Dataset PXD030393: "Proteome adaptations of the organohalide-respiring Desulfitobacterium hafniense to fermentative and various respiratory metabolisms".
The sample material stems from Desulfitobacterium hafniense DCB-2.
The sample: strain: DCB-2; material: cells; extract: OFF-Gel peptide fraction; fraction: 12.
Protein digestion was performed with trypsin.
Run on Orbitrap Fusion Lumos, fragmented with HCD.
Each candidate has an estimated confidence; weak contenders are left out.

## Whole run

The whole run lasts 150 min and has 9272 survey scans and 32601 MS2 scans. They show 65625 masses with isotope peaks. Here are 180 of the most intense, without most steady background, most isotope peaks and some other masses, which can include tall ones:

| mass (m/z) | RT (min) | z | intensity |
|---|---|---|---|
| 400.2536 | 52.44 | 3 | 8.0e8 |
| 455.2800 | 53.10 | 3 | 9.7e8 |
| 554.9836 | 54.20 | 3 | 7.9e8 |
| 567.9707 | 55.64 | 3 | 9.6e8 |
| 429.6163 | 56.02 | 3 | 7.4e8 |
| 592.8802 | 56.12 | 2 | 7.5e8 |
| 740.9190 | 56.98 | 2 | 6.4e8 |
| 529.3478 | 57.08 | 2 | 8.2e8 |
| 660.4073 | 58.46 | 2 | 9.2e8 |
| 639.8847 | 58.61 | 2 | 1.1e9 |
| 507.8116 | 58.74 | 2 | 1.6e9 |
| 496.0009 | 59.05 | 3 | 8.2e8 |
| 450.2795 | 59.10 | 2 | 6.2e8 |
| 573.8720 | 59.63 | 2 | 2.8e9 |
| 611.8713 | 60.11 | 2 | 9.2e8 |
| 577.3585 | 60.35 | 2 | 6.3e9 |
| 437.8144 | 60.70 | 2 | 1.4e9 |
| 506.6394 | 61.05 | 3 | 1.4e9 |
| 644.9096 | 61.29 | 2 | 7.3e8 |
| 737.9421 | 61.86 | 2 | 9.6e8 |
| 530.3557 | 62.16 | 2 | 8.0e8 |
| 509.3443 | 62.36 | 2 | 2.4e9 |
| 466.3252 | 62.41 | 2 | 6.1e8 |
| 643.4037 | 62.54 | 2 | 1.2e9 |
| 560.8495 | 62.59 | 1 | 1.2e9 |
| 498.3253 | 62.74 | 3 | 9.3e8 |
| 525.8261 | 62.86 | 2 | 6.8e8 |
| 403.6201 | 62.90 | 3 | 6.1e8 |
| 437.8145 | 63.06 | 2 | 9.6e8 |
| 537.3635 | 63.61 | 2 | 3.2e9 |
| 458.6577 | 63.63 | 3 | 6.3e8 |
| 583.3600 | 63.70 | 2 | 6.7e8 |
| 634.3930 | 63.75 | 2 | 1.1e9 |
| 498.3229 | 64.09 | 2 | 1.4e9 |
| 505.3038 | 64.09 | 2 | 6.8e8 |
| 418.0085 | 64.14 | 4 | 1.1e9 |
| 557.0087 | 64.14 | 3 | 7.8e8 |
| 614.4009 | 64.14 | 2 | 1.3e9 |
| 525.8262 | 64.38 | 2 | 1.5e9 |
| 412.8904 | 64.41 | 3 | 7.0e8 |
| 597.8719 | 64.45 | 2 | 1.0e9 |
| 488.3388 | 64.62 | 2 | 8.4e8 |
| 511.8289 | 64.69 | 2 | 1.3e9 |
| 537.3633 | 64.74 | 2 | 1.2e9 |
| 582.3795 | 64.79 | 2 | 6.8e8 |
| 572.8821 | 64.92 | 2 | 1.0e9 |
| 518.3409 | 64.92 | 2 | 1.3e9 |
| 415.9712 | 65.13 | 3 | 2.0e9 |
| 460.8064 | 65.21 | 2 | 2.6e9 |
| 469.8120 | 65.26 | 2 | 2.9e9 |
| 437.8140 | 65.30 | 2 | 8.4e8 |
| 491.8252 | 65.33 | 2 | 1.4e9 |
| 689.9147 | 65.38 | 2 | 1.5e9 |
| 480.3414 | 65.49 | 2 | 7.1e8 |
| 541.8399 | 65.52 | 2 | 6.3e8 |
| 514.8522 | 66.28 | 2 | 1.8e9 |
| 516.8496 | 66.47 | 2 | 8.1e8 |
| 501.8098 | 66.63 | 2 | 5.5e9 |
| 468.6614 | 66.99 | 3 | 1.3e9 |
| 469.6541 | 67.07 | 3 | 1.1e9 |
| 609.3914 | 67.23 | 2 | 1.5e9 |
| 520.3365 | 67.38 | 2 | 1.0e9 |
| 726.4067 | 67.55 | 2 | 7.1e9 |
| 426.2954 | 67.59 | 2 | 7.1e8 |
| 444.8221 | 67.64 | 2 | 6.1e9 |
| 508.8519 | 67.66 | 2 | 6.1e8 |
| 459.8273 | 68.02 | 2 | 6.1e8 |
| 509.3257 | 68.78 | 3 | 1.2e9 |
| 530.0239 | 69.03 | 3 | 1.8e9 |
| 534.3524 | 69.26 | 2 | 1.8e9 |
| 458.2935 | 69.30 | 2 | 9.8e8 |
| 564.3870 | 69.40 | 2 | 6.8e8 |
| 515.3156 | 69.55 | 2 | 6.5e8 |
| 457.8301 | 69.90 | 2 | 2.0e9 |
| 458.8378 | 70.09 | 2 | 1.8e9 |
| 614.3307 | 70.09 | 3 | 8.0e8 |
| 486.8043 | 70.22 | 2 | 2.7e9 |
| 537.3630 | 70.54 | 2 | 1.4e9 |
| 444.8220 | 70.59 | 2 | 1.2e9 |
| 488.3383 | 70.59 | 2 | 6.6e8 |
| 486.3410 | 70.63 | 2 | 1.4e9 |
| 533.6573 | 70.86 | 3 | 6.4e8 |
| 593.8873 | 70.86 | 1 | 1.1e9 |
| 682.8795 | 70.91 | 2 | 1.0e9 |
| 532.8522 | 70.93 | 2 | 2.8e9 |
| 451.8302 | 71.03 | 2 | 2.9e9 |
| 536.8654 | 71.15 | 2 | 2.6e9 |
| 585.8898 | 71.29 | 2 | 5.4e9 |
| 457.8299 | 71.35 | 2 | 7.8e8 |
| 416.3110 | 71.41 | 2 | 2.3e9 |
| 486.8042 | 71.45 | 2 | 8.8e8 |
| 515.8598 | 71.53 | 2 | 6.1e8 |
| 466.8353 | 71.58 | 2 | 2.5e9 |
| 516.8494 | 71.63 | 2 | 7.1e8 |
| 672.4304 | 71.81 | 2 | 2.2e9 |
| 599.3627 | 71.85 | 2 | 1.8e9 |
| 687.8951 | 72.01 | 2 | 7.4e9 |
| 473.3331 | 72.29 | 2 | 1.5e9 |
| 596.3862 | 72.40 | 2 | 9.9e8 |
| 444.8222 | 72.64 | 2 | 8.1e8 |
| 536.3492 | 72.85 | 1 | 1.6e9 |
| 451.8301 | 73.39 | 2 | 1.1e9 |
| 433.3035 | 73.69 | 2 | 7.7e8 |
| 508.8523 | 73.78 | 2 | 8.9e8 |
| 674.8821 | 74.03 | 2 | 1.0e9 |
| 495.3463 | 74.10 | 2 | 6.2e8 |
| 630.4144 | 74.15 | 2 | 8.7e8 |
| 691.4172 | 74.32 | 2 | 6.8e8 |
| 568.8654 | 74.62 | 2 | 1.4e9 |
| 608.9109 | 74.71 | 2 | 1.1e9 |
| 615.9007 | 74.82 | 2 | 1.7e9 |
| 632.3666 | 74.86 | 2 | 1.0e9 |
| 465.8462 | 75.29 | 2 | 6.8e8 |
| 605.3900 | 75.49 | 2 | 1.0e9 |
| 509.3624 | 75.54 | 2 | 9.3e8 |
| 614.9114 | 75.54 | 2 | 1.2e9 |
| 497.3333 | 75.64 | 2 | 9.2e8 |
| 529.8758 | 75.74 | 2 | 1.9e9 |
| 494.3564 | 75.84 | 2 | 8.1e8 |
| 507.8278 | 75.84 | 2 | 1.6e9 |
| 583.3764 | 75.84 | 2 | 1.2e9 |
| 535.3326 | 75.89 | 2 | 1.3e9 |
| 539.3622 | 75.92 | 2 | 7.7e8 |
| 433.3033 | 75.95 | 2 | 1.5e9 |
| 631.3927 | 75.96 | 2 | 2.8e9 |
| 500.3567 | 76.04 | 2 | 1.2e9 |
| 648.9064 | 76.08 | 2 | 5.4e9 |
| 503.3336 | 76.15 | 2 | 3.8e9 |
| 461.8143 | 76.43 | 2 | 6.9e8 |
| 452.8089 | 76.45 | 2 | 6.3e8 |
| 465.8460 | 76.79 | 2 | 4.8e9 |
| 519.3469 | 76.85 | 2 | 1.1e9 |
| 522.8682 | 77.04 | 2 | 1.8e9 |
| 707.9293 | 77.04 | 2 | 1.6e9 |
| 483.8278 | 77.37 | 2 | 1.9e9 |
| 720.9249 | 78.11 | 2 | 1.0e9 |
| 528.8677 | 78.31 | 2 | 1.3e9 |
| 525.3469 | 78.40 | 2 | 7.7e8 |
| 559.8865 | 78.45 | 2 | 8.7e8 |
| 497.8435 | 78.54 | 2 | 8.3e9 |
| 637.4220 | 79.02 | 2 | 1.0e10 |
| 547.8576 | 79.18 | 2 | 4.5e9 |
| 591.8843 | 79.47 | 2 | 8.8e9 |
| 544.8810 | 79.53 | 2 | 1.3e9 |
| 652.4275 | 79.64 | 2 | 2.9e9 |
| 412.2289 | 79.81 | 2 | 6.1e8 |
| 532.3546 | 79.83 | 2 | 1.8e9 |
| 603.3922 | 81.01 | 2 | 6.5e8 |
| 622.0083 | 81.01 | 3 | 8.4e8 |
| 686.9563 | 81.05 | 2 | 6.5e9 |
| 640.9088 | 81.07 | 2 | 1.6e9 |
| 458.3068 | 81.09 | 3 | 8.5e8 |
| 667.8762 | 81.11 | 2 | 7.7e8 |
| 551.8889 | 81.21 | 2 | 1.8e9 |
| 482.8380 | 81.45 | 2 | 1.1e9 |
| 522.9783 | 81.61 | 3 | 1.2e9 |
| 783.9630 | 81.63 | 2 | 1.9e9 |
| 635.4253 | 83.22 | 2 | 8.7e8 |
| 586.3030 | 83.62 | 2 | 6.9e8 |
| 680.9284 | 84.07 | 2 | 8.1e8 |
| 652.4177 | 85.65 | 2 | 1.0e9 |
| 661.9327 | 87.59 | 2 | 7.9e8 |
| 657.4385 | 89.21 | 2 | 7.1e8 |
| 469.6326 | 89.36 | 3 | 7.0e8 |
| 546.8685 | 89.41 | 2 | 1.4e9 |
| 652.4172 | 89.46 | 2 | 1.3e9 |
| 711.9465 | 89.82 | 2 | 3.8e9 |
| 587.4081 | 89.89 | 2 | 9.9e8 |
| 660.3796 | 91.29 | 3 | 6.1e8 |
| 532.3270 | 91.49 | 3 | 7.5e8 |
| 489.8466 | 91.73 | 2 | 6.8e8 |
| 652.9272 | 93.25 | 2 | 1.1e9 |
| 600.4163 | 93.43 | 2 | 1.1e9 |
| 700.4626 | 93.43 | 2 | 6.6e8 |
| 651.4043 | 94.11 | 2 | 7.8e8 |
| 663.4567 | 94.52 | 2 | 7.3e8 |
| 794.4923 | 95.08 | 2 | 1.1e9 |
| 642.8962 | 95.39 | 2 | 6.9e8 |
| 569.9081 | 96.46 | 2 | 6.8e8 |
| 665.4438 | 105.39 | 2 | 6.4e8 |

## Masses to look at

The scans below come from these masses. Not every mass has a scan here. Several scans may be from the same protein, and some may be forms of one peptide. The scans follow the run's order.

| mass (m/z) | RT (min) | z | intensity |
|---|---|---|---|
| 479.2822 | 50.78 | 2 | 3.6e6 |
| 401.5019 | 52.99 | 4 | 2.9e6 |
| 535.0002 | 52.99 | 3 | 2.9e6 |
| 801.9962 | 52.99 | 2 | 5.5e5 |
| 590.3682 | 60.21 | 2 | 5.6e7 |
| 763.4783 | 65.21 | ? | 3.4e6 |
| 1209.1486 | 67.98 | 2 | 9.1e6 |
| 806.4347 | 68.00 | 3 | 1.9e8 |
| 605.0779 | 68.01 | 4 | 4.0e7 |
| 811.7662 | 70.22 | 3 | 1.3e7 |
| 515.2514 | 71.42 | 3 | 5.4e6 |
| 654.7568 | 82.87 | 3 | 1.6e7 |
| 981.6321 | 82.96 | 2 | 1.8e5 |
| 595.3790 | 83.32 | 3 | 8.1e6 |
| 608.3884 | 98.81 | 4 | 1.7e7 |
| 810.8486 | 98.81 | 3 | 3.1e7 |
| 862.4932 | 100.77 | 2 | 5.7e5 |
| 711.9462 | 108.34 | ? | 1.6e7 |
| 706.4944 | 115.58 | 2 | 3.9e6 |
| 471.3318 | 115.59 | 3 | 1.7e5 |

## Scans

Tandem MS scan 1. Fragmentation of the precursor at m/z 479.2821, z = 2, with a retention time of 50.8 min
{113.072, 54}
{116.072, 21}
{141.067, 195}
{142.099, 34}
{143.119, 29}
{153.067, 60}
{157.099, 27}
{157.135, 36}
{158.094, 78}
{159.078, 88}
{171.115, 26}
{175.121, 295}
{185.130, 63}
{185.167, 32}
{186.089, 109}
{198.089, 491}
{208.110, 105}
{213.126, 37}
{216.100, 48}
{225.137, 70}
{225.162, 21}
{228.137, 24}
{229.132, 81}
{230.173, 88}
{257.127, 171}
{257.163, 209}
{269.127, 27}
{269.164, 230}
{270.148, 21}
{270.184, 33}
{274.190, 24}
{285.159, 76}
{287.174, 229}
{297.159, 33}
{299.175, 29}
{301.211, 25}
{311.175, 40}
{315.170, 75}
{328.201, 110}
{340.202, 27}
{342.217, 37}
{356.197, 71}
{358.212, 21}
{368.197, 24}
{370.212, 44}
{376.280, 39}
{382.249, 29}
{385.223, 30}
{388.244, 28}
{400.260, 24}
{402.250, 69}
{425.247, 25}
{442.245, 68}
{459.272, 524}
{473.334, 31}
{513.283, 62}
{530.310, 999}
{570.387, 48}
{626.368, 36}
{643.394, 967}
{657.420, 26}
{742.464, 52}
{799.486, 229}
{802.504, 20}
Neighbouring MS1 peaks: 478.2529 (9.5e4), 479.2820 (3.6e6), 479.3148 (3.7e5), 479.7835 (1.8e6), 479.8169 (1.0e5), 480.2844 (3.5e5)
Rank 1: GTGVIAGGAVR
Probability: 99%
Labelled peaks: y6+ at 530.310, y7+ at 643.394, y5+ at 459.272, b3-H2O+ at 198.089, y1+ at 175.121, a4+ at 287.174, y9+ at 799.486, y2-NH3+ at 257.163, b2-H2O+ at 141.067, int(AGGA) at 257.127, y3-NH3+ at 328.201, int(AGG) at 186.089, b2+ at 159.078, y1-NH3+ at 158.094, int(GGAV) at 285.159, b4+ at 315.170, y4+ at 402.250, y5-NH3+ at 442.245, int(IA) at 185.130, y6-NH3+ at 513.283, y8+ at 742.464, b3+ at 216.100, y7-NH3+ at 626.368, int(IA-CO) at 157.135, int(GVI) at 270.184, b4-H2O+ at 297.159, y4-NH3+ at 385.223, int(AV-CO) at 143.119, int(IAGG) at 299.175, int(GV) at 157.099, int(AV) at 171.115, y2+ at 274.190, int(GAV) at 228.137

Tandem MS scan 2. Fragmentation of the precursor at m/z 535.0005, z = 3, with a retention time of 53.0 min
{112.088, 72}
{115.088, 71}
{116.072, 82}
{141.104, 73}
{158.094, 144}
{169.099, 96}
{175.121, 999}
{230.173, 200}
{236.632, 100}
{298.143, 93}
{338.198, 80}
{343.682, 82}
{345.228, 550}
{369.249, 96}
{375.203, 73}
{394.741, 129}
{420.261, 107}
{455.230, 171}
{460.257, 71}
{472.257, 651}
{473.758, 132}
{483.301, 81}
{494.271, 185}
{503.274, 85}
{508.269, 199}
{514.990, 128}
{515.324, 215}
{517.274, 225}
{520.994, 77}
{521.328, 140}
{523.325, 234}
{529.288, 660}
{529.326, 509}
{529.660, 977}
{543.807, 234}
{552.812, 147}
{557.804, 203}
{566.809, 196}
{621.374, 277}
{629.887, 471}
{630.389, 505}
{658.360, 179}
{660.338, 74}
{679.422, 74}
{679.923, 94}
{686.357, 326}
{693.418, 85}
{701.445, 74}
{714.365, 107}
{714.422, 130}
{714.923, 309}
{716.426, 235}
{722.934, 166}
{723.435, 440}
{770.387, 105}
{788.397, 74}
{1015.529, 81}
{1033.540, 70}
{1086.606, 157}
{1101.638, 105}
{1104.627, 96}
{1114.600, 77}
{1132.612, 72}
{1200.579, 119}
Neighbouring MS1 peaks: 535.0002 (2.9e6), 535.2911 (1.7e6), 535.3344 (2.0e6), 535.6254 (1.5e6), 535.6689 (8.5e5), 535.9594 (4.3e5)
Rank 1: [+229.1629]-SLK[+229.1629]RAEDVAR
Probability: 99%
Labelled peaks: y1+ at 175.121, y3+ at 345.228, p-NH3+++ at 529.326, b7++ M+1 at 630.389, b7++ at 629.887, b7-NH3++ at 621.374, intact tag at 230.173, y1-NH3+ at 158.094, b8++ M+1 at 679.923, b8++ at 679.422, y6+ at 660.338, immonium R-NH3 at 112.088, y4+ at 460.257

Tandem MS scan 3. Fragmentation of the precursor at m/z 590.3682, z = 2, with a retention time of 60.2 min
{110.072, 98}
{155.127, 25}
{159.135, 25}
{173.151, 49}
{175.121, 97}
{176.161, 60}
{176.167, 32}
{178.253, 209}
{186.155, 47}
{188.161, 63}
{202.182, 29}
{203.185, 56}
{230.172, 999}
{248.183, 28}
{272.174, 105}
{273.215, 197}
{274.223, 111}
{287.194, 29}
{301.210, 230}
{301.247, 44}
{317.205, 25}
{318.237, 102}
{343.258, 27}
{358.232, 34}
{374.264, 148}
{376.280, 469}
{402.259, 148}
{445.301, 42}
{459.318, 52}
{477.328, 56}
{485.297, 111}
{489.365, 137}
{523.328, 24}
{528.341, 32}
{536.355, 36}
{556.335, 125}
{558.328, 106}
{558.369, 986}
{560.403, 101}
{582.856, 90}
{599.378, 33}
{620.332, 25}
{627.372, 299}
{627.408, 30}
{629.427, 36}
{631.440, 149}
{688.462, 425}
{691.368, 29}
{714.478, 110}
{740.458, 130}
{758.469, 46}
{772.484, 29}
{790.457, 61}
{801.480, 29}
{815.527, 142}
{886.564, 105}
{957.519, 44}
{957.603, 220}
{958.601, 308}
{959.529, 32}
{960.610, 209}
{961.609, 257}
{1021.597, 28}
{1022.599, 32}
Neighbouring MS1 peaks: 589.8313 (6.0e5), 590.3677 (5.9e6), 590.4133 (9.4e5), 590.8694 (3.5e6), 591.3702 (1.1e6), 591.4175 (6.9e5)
Rank 1: [+229.1629]-ATM[+15.9949]AALK[+229.1629]
Probability: 99%
Labelled peaks: intact tag at 230.172, p-CH4SO++ at 558.369, y1+ at 376.280, b5-CH4SO+ at 627.372, b1+ at 301.210, a1+ at 273.215, y4+ at 631.440, b2+ at 402.259, a2+ at 374.264, y6-CH4SO+ at 815.527, y2+ at 489.365, b6-CH4SO+ at 740.458, b4-CH4SO+ at 556.335, b3-CH4SO+ at 485.297, y5-CH4SO+ at 714.478, y3+ at 560.403, b5+ at 691.368, b4+ at 620.332

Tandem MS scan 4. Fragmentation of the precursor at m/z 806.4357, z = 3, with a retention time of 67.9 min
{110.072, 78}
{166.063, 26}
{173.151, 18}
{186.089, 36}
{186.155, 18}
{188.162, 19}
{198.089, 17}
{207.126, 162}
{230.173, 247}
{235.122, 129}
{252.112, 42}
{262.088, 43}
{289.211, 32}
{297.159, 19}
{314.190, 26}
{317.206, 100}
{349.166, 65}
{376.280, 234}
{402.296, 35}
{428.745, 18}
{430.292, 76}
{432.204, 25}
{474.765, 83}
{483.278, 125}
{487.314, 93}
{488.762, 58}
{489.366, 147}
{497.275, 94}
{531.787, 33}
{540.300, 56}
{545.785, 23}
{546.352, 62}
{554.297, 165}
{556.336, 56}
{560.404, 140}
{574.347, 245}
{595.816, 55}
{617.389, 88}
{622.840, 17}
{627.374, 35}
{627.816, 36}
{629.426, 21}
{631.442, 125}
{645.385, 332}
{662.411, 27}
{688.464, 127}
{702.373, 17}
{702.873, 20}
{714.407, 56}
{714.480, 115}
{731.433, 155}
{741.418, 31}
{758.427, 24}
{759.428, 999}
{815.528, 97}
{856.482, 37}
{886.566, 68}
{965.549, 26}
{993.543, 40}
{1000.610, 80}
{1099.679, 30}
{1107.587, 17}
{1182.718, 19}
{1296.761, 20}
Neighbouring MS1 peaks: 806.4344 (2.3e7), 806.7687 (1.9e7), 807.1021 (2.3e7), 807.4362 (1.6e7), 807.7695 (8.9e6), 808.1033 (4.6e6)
Against scan 3, the neutral mass is about 1237.56 Da heavier. The peaks in common include that scan's y1+, y2+, y3+ and y4+.
Rank 1: [+229.1629]-SLGSANPHNM[+15.9949]VNATM[+15.9949]AALK[+229.1629]
Probability: 99%
Labelled peaks: b6+ at 759.428, b5+ at 645.385, intact tag at 230.173, b4+ at 574.347, y1+ at 376.280, b9++ at 554.297, int(PH-CO) at 207.126, a6+ at 731.433, y2+ at 489.366, y3+ at 560.404, int(PH) at 235.122, y4+ at 631.442, y5-CH4SO+ at 714.480, b1+ at 317.206, y6-CH4SO+ at 815.528, b8++ at 497.275, b3+ at 487.314, a5+ at 617.389, y8-CH4SO+ at 1000.610, immonium H at 110.072, b2+ at 430.292, y7-CH4SO+ at 886.566, int(NPH) at 349.166, a4+ at 546.352, b8-NH3++ at 488.762, b4-H2O+ at 556.336, int(NM[+15.9949]) at 262.088, int(HN) at 252.112, b8+ at 993.543, b7+ at 856.482, b10++ at 627.816, int(AN) at 186.089, a2+ at 402.296, b5-H2O+ at 627.374, a1+ at 289.211, b6-H2O+ at 741.418, y9-CH4SO+ at 1099.679, a8+ at 965.549, b9-NH3++ at 545.785, b9+ at 1107.587

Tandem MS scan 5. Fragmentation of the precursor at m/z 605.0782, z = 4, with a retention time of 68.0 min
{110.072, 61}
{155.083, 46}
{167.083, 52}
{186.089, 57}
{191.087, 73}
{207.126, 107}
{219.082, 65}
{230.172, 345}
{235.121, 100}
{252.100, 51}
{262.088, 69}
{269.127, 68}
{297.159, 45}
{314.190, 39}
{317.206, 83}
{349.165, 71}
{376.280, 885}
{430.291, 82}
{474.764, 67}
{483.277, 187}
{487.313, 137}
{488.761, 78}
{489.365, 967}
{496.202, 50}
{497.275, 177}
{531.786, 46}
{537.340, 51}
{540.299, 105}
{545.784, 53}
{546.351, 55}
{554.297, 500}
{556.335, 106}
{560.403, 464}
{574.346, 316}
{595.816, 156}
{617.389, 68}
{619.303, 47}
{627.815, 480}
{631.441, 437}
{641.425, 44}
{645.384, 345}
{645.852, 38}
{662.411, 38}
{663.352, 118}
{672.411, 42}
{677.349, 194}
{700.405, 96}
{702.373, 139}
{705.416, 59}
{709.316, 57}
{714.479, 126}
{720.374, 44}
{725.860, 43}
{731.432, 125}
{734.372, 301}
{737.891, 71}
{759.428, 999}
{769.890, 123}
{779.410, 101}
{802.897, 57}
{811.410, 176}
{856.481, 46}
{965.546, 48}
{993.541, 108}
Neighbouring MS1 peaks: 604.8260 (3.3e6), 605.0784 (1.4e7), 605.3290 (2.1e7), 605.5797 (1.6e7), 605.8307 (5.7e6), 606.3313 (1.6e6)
The same neutral mass as scan 4, at another charge and at about the same time. Shared peaks include scan 4's b8+, b8++, b9++, b10++, y1+, y2+, y3+ and y4+.
Rank 1: [+229.1629]-SLGSANPHNM[+15.9949]VNATM[+15.9949]AALK[+229.1629]
Probability: 99%
Labelled peaks: b6+ at 759.428, y2+ at 489.365, y1+ at 376.280, b9++ at 554.297, b10++ at 627.815, y3+ at 560.403, y4+ at 631.441, b5+ at 645.384, intact tag at 230.172, b4+ at 574.346, b12++ at 734.372, b11++ at 677.349, b8++ at 497.275, b14-H2O++ at 811.410, b3+ at 487.313, y5-CH4SO+ at 714.479, a6+ at 731.432, b13++ at 769.890, b8+ at 993.541, int(PH-CO) at 207.126, b4-H2O+ at 556.335, int(PH) at 235.121, b1+ at 317.206, b2+ at 430.291, b8-NH3++ at 488.761, int(M[+15.9949]A-CO) at 191.087, int(NPH) at 349.165, int(NM[+15.9949]) at 262.088, a5+ at 617.389, int(M[+15.9949]A) at 219.082, immonium H at 110.072, int(PHNM[+15.9949]VN) at 709.316, int(AN) at 186.089, a4+ at 546.351, b9-NH3++ at 545.784, int(PHNM[+15.9949]) at 496.202, a8+ at 965.546, b10-NH3++ at 619.303, b7+ at 856.481, b12-NH3++ at 725.860

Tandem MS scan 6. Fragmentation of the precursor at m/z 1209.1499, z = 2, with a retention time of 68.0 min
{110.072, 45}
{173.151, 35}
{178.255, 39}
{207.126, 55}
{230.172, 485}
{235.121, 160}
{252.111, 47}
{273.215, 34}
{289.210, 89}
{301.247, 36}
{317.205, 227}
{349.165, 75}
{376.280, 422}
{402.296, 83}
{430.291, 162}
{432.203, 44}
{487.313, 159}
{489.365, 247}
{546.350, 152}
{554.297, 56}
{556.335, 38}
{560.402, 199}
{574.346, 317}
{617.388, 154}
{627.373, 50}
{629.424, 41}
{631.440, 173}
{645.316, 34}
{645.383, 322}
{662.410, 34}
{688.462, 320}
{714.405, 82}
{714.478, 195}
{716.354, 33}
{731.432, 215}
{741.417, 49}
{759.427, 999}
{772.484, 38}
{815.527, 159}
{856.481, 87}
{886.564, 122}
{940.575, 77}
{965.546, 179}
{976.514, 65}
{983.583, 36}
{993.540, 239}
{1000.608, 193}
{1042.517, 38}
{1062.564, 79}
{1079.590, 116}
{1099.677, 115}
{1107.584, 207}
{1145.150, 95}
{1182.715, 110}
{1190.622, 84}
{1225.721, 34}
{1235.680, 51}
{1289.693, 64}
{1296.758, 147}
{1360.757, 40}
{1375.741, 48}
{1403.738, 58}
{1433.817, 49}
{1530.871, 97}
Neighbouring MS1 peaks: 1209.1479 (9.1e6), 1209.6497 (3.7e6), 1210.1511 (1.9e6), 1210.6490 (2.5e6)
Same neutral mass as scan 4, in a different charge state and at about the same time. The peaks in common include that scan's b7+, b8+, b9+, b9++, y1+, y2+, y3+ and y4+.
Rank 1: [+229.1629]-SLGSANPHNM[+15.9949]VNATM[+15.9949]AALK[+229.1629]
Probability: 99%
Labelled peaks: b6+ at 759.427, intact tag at 230.172, y1+ at 376.280, b5+ at 645.383, b4+ at 574.346, y2+ at 489.365, b8+ at 993.540, b1+ at 317.205, a6+ at 731.432, b9+ at 1107.584, y3+ at 560.402, y5-CH4SO+ at 714.478, y8-CH4SO+ at 1000.608, a8+ at 965.546, y4+ at 631.440, b2+ at 430.291, int(PH) at 235.121, b3+ at 487.313, y6-CH4SO+ at 815.527, a5+ at 617.388, a4+ at 546.350, y7-CH4SO+ at 886.564, a9+ at 1079.590, y9-CH4SO+ at 1099.677, a1+ at 289.210, b7+ at 856.481, b10-CH4SO+ at 1190.622, a2+ at 402.296, int(NPH) at 349.165, b8-NH3+ at 976.514, b11-CH4SO+ at 1289.693, b12-CH4SO+ at 1403.738, b9++ at 554.297, int(PH-CO) at 207.126, b5-H2O+ at 627.373, b6-H2O+ at 741.417, int(HN) at 252.111, immonium H at 110.072, y11-CH4SO+ at 1360.757, b4-H2O+ at 556.335

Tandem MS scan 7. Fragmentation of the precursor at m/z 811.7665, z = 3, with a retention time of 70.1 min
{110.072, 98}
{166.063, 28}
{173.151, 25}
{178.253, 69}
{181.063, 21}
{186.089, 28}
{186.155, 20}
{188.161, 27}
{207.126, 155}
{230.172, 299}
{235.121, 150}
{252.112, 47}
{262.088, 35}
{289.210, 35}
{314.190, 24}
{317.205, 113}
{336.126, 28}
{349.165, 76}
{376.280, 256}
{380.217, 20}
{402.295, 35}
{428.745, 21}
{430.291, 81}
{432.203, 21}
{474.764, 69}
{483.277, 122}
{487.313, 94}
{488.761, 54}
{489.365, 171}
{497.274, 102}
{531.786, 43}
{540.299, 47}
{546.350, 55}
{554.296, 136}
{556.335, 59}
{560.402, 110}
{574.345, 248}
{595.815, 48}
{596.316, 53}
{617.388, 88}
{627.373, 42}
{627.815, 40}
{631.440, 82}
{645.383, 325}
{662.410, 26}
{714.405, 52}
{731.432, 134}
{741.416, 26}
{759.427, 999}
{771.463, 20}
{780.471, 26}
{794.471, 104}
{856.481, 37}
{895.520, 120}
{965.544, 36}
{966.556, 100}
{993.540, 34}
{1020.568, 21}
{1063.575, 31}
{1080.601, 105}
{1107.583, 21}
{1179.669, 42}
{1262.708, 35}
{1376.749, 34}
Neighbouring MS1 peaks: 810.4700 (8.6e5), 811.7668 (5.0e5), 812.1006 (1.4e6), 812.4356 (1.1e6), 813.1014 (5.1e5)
Compared with scan 4, this peptide measures about 15.99 Da heavier. The peaks in common include scan 4's b8++, b9+, b9++, b10++, y1+, y2+, y3+ and y4+.
Rank 1: [+229.1629]-SLGSANPHNM[+15.9949]VNATM[+31.9898]AALK[+229.1629]
Probability: 90%
Labelled peaks: b6+ at 759.427, b5+ at 645.383, intact tag at 230.172, y1+ at 376.280, b4+ at 574.345, y2+ at 489.365, int(PH-CO) at 207.126, int(PH) at 235.121, b9++ at 554.296, a6+ at 731.432, y6+ at 895.520, b1+ at 317.205, y3+ at 560.402, y8+ at 1080.601, y5+ at 794.471, b8++ at 497.274, y7+ at 966.556, immonium H at 110.072, b3+ at 487.313, a5+ at 617.388, y4+ at 631.440, b2+ at 430.291, int(NPH) at 349.165, b4-H2O+ at 556.335, a4+ at 546.350, b8-NH3++ at 488.761, int(HN) at 252.112, y9+ at 1179.669, b5-H2O+ at 627.373, b10++ at 627.815, b7+ at 856.481, a8+ at 965.544, a2+ at 402.295, y10-CH4SO+ at 1262.708, a1+ at 289.210, int(NM[+15.9949]) at 262.088, y11-CH4SO+ at 1376.749, b8+ at 993.540, y8-NH3+ at 1063.575, int(ATM[+31.9898]) at 336.126, int(AN) at 186.089, b6-H2O+ at 741.416, b9+ at 1107.583

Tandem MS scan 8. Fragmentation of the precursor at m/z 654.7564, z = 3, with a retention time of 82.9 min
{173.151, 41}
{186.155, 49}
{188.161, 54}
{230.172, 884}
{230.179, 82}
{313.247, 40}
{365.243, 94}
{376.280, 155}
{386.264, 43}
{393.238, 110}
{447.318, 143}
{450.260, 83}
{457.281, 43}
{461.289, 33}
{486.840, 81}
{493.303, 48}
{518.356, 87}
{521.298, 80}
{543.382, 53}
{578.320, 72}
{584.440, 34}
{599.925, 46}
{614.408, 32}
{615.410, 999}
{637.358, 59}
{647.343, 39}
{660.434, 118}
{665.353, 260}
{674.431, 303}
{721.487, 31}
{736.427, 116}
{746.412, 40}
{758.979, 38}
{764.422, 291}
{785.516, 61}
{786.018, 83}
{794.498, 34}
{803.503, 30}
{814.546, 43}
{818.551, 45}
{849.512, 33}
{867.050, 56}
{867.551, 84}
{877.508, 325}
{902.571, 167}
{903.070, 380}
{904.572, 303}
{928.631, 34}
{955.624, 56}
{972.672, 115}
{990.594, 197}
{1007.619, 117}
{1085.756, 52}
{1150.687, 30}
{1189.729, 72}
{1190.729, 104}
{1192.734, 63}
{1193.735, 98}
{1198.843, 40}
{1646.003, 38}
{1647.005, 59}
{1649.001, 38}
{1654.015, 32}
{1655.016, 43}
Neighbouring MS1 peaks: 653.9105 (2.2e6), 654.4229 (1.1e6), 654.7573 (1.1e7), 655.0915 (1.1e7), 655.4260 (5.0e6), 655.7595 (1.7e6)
Rank 1: [+229.1629]-YGAGSVLLK[+229.1629]PAAK[+229.1629]
Probability: 99%
Labelled peaks: y4+ at 615.410, intact tag at 230.172, b7+ at 877.508, b9++ at 674.431, b6+ at 764.422, b5+ at 665.353, b8+ at 990.594, y1+ at 376.280, y2+ at 447.318, a6+ at 736.427, y5+ at 972.672, b1+ at 393.238, a1+ at 365.243, y3+ at 518.356, y12++ M+1 at 786.018, b2+ at 450.260, y5++ at 486.840, b3+ at 521.298, b4+ at 578.320, y12++ at 785.516, a5+ at 637.358, y6++ at 543.382, y6+ at 1085.756, a3+ at 493.303, y7++ at 599.925, y7+ at 1198.843, b6-H2O+ at 746.412, b5-H2O+ at 647.343, int(LLK[+229.1629]) at 584.440, a7+ at 849.512, y10++ at 721.487

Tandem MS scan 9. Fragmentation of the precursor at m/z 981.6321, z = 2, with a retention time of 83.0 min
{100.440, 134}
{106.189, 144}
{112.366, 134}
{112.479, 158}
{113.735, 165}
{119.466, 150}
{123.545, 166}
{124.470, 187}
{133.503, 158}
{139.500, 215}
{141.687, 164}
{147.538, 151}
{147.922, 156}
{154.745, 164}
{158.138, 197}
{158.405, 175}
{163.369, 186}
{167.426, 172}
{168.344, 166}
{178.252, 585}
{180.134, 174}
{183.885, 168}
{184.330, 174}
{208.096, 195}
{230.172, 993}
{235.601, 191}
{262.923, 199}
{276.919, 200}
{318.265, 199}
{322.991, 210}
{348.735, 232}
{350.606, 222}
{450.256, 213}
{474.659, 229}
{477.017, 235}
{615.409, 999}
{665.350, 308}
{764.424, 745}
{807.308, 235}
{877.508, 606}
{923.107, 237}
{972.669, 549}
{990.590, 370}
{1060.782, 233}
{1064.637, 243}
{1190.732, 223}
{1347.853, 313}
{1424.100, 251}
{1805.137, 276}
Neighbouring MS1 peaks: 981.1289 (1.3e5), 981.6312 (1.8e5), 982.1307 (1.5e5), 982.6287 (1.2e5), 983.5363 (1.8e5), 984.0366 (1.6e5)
The same neutral mass as scan 8, at another charge and at about the same time. The peaks in common include scan 8's b2+, b5+, b6+, b7+, b8+, y4+ and y5+.
Rank 1: [+229.1629]-YGAGSVLLK[+229.1629]PAAK[+229.1629]
Probability: 99%
Labelled peaks: y4+ at 615.409, intact tag at 230.172, b6+ at 764.424, b7+ at 877.508, y5+ at 972.669, b8+ at 990.590, b9+ at 1347.853, b5+ at 665.350, b2+ at 450.256

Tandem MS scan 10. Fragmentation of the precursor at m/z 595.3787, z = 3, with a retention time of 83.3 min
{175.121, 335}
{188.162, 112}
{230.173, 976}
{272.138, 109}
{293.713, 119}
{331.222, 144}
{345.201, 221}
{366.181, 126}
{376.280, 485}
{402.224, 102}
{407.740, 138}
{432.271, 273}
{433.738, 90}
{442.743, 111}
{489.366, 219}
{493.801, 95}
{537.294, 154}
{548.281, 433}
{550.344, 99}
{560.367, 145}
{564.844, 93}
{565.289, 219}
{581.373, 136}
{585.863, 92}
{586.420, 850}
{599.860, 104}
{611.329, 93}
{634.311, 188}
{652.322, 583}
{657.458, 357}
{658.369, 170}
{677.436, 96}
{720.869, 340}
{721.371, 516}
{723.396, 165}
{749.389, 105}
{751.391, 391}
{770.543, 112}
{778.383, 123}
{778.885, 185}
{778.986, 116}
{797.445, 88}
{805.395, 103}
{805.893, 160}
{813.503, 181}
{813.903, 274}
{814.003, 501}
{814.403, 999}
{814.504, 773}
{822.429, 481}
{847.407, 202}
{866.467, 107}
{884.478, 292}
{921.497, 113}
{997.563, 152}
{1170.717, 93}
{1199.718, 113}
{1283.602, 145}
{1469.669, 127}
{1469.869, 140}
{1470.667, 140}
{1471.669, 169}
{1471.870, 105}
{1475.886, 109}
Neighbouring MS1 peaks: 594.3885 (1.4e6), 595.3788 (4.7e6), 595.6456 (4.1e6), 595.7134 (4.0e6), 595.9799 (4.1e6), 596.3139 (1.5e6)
Rank 1: [+229.1629]-TTPERSLLAPLK[+229.1629]
Probability: 99%
Labelled peaks: intact tag at 230.173, y3+ at 586.420, y1+ at 376.280, y4+ at 657.458, b6-NH3+ at 884.478, b2+ at 432.271, y2+ at 489.366, b4+ at 658.369, b7-NH3+ at 997.563, b1+ at 331.222, b5++ at 407.740, y3++ at 293.713, y5+ at 770.543, b6-NH3++ at 442.743, b9++ at 599.860, b5-NH3+ at 797.445

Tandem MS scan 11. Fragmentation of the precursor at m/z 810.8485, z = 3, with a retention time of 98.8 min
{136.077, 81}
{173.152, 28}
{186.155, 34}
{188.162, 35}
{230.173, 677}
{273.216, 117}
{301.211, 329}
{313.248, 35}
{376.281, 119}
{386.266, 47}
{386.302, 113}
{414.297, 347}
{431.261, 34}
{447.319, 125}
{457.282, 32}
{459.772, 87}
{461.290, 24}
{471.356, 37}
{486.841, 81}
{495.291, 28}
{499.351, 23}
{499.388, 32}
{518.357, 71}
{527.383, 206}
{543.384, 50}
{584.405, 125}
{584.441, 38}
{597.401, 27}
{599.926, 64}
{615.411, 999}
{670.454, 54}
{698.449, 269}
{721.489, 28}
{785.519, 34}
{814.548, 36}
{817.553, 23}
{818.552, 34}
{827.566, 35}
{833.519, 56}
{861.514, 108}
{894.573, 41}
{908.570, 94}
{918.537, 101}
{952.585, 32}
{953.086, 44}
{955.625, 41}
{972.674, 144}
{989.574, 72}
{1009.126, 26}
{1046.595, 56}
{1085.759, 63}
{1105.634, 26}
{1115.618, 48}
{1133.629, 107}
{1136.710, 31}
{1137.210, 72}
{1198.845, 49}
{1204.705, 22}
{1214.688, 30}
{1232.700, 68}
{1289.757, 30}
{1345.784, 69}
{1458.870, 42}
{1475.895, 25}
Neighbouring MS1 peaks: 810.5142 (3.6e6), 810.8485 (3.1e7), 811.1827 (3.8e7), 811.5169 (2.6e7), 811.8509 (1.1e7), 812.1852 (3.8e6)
Relative to scan 9, this peptide measures about 468.27 Da heavier. Shared peaks include that scan's y4+ and y5+. Moved by the same mass: that scan's b2+ to 918.537 (b7+ here), b5+ to 1133.629 (b10+ here), b6+ to 1232.700 (b11+ here), b7+ to 1345.784 (b12+ here), b8+ to 1458.870 (b13+ here).
Rank 1: [+229.1629]-AILGNYGAGSVLLK[+229.1629]PAAK[+229.1629]
Probability: 99%
Labelled peaks: y4+ at 615.411, intact tag at 230.173, b2+ at 414.297, b1+ at 301.211, b5+ at 698.449, b3+ at 527.383, y5+ at 972.674, b4+ at 584.405, y2+ at 447.319, y1+ at 376.281, a1+ at 273.216, a2+ at 386.302, b6+ at 861.514, b10+ at 1133.629, b7+ at 918.537, b14++ at 908.570, immonium Y at 136.077, y5++ at 486.841, b8+ at 989.574, y3+ at 518.357, b12+ at 1345.784, b11+ at 1232.700, y7++ at 599.926, y6+ at 1085.759, a6+ at 833.519, b9+ at 1046.595, a5+ at 670.454, y6++ at 543.384, y7+ at 1198.845, b10-H2O+ at 1115.618, y15++ M+1 at 953.086, b13+ at 1458.870, int(LLK[+229.1629]) at 584.441, int(LK[+229.1629]) at 471.356, y12++ at 785.519, a3+ at 499.388, y15++ at 952.585, b11-H2O+ at 1214.688, y10++ at 721.489, y4-H2O+ at 597.401, a10+ at 1105.634, y16++ at 1009.126, a11+ at 1204.705

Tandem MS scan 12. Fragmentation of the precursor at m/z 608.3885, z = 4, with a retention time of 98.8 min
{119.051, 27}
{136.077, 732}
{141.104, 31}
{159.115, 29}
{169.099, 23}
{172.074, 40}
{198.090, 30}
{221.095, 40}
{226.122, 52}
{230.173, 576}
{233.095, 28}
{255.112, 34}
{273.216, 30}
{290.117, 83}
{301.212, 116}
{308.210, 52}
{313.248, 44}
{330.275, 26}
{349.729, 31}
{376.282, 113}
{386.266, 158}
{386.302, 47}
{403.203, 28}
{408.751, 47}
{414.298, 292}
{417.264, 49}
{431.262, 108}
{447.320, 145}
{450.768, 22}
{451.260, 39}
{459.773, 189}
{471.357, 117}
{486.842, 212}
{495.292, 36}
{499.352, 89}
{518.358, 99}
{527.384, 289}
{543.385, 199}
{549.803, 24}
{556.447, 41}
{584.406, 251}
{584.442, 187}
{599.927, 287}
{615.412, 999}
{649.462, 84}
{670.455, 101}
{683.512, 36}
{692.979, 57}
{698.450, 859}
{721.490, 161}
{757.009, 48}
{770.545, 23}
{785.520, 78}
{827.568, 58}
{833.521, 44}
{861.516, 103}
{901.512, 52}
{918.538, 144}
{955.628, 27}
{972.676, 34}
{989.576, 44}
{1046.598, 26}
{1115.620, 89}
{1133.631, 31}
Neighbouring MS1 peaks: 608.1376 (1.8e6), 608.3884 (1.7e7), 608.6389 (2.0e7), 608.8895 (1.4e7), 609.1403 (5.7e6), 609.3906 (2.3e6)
The same neutral mass as scan 11, at another charge and at about the same time. Recurring here: scan 11's y3+, y4+, y5+, y5++, y6++, y7++, y10++ and y12++.
Rank 1: [+229.1629]-AILGNYGAGSVLLK[+229.1629]PAAK[+229.1629]
Probability: 99%
Labelled peaks: y4+ at 615.412, b5+ at 698.450, immonium Y at 136.077, intact tag at 230.173, b2+ at 414.298, b3+ at 527.384, y7++ at 599.927, b4+ at 584.406, y5++ at 486.842, y6++ at 543.385, int(LLK[+229.1629]) at 584.442, y10++ at 721.490, y2+ at 447.320, b7+ at 918.538, int(LK[+229.1629]) at 471.357, b1+ at 301.212, y1+ at 376.282, b6+ at 861.516, a5+ at 670.455, y3+ at 518.358, b10-H2O+ at 1115.620, y8++ at 649.462, y12++ at 785.520, y9++ at 692.979, b7-NH3+ at 901.512, y4++ at 308.210, y11++ at 757.009, a2+ at 386.302, a6+ at 833.521, b8+ at 989.576, int(GN) at 172.074, int(YG) at 221.095, int(VLLK[+229.1629]) at 683.512, y5+ at 972.676, int(PA-CO) at 141.104, b10+ at 1133.631, a1+ at 273.216, b9+ at 1046.598, int(PA) at 169.099

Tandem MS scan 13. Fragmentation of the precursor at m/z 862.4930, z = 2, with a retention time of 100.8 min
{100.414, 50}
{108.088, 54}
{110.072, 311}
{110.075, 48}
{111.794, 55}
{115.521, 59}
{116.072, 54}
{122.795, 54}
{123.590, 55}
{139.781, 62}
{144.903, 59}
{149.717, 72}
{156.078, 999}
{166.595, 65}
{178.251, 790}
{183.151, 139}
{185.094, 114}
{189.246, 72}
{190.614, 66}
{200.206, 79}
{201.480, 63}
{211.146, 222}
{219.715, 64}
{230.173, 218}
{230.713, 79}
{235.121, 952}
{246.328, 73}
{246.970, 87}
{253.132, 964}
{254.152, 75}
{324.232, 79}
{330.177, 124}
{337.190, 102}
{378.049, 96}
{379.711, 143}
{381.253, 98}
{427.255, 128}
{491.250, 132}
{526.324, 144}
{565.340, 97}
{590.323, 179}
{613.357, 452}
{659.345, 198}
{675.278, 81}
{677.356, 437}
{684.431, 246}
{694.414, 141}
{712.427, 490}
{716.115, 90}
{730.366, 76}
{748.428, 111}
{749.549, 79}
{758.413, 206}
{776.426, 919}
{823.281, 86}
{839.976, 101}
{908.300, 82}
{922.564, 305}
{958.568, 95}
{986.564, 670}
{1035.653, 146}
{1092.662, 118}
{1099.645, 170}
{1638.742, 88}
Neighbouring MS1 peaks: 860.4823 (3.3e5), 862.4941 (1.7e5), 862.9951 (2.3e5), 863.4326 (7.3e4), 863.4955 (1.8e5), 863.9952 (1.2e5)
Rank 1: [+229.1629]-NM[+15.9949]VSVPLIGTTIPH
Probability: 99%
Labelled peaks: y1+ at 156.078, y2+ at 253.132, y2-H2O+ at 235.121, b5+ at 776.426, b7+ at 986.564, b5-CH4SO+ at 712.427, b4-CH4SO+ at 613.357, b4+ at 677.356, immonium H at 110.072, b7-CH4SO+ at 922.564, int(PL) at 211.146, intact tag at 230.173, b5-H2O+ at 758.413, b4-H2O+ at 659.345, b3+ at 590.323, b8+ at 1099.645, b8-CH4SO+ at 1035.653, b3-CH4SO+ at 526.324, int(PL-CO) at 183.151, b2+ at 491.250, b2-CH4SO+ at 427.255, a5+ at 748.428, int(PLIG) at 381.253, a7+ at 958.568, int(PLI) at 324.232

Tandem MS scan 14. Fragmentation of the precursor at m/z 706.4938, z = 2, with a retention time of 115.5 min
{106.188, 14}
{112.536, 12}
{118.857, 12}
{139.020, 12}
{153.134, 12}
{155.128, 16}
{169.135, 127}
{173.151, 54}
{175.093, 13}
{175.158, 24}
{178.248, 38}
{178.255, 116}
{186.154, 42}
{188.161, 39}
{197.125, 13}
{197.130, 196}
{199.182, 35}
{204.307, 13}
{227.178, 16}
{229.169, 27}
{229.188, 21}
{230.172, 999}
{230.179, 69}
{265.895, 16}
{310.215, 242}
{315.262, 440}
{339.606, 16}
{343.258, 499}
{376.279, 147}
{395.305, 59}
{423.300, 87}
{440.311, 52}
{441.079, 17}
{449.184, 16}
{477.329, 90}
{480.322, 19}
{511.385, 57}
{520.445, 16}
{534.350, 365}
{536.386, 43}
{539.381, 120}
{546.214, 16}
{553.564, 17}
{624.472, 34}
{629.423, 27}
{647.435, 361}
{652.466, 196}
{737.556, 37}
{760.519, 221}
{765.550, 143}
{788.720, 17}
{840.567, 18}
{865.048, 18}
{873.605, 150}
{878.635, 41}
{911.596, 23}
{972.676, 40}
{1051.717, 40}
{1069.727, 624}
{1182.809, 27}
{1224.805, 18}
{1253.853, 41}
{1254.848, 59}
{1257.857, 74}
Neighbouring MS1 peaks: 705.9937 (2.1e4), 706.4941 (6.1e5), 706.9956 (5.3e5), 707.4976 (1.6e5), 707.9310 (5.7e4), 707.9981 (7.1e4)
Rank 1: [+229.1629]-LPVLILGTK[+229.1629]
Probability: 99%
Labelled peaks: intact tag at 230.172, y8+ at 1069.727, b1+ at 343.258, a1+ at 315.262, y3+ at 534.350, y4+ at 647.435, int(PVL) at 310.215, y5+ at 760.519, b4+ at 652.466, int(PV) at 197.130, y6+ at 873.605, y1+ at 376.279, b5+ at 765.550, int(PV-CO) at 169.135, b3+ at 539.381, y2+ at 477.329, int(PVLI) at 423.300, a3+ at 511.385, b2+ at 440.311, int(PVLIL) at 536.386, b6+ at 878.635, y7+ at 972.676, y8-H2O+ at 1051.717, a5+ at 737.556, int(LI-CO) at 199.182, a4+ at 624.472, y4-H2O+ at 629.423, int(LI) at 227.178

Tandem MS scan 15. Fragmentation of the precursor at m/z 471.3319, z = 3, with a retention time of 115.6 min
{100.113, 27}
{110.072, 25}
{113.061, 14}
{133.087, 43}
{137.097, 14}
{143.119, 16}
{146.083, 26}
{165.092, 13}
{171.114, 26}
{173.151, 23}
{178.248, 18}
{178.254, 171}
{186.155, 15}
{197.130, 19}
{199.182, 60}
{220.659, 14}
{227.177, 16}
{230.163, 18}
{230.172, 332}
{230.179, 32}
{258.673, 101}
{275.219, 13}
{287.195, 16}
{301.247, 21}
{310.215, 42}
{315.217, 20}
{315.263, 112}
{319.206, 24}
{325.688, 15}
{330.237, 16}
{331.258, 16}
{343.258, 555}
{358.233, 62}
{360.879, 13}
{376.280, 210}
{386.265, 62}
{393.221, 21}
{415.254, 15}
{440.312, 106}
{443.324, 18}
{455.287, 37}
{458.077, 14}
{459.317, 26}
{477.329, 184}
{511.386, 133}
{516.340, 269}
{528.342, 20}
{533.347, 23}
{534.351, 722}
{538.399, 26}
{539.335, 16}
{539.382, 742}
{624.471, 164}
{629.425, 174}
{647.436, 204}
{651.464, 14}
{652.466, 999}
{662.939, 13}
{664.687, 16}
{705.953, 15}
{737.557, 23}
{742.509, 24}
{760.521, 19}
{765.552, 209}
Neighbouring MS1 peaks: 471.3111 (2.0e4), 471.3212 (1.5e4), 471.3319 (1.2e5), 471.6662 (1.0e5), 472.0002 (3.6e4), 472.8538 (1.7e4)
Same neutral mass as scan 14, at another charge and at about the same time. Shared peaks include scan 14's b3+, b4+, b5+, y1+, y2+, y3+, y4+ and y5+.
Rank 1: [+229.1629]-LPVLILGTK[+229.1629]
Probability: 99%
Labelled peaks: b4+ at 652.466, b3+ at 539.382, y3+ at 534.351, b1+ at 343.258, intact tag at 230.172, y3-H2O+ at 516.340, y1+ at 376.280, b5+ at 765.552, y4+ at 647.436, y2+ at 477.329, y4-H2O+ at 629.425, a4+ at 624.471, a3+ at 511.386, a1+ at 315.263, b2+ at 440.312, y3-H2O++ at 258.673, int(LI-CO) at 199.182, int(PVL) at 310.215, y2-H2O+ at 459.317, int(LG) at 171.114, y5-H2O+ at 742.509, a5+ at 737.557, y4-H2O++ at 315.217, int(PV) at 197.130, y5+ at 760.521, y2-H2O++ at 230.163, int(LG-CO) at 143.119, int(LI) at 227.177

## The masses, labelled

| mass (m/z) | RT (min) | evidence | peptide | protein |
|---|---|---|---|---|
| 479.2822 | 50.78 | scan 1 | GTGVIAGGAVR | rpsE |
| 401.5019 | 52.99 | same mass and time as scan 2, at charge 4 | [+229.1629]-SLK[+229.1629]RAEDVAR | rpsE |
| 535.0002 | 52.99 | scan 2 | [+229.1629]-SLK[+229.1629]RAEDVAR | rpsE |
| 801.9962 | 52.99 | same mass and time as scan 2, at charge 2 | [+229.1629]-SLK[+229.1629]RAEDVAR | rpsE |
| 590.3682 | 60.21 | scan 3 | [+229.1629]-ATM[+15.9949]AALK[+229.1629] | rpsE |
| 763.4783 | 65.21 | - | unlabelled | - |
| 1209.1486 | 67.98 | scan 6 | [+229.1629]-SLGSANPHNM[+15.9949]VNATM[+15.9949]AALK[+229.1629] | rpsE |
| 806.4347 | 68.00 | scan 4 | [+229.1629]-SLGSANPHNM[+15.9949]VNATM[+15.9949]AALK[+229.1629] | rpsE |
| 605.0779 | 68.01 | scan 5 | [+229.1629]-SLGSANPHNM[+15.9949]VNATM[+15.9949]AALK[+229.1629] | rpsE |
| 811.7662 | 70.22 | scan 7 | [+229.1629]-SLGSANPHNM[+15.9949]VNATM[+31.9898]AALK[+229.1629] | rpsE |
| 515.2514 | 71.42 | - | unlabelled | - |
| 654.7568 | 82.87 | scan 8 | [+229.1629]-YGAGSVLLK[+229.1629]PAAK[+229.1629] | rpsE |
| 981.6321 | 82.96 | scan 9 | [+229.1629]-YGAGSVLLK[+229.1629]PAAK[+229.1629] | rpsE |
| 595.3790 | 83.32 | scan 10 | [+229.1629]-TTPERSLLAPLK[+229.1629] | rplB |
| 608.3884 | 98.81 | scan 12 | [+229.1629]-AILGNYGAGSVLLK[+229.1629]PAAK[+229.1629] | rpsE |
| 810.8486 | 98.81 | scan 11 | [+229.1629]-AILGNYGAGSVLLK[+229.1629]PAAK[+229.1629] | rpsE |
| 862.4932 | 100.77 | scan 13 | [+229.1629]-NM[+15.9949]VSVPLIGTTIPH | rpsE |
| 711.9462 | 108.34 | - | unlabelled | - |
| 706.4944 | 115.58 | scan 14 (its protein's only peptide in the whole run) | [+229.1629]-LPVLILGTK[+229.1629] | Ribosomal protein L7Ae/L30e/S12e/Gadd45 (B8FR07) (rests on one peptide) |
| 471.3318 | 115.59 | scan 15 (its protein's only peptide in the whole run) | [+229.1629]-LPVLILGTK[+229.1629] | Ribosomal protein L7Ae/L30e/S12e/Gadd45 (B8FR07) (rests on one peptide) |

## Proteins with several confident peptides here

- Scans 1, 2, 3, 4, 5, 6, 7, 8, 9, 11, 12 and 13: 7 peptides of Small ribosomal subunit protein uS5 (rpsE, B8G1Y3). These scans cover residues 70-112 and 127-155 of its 166 residues.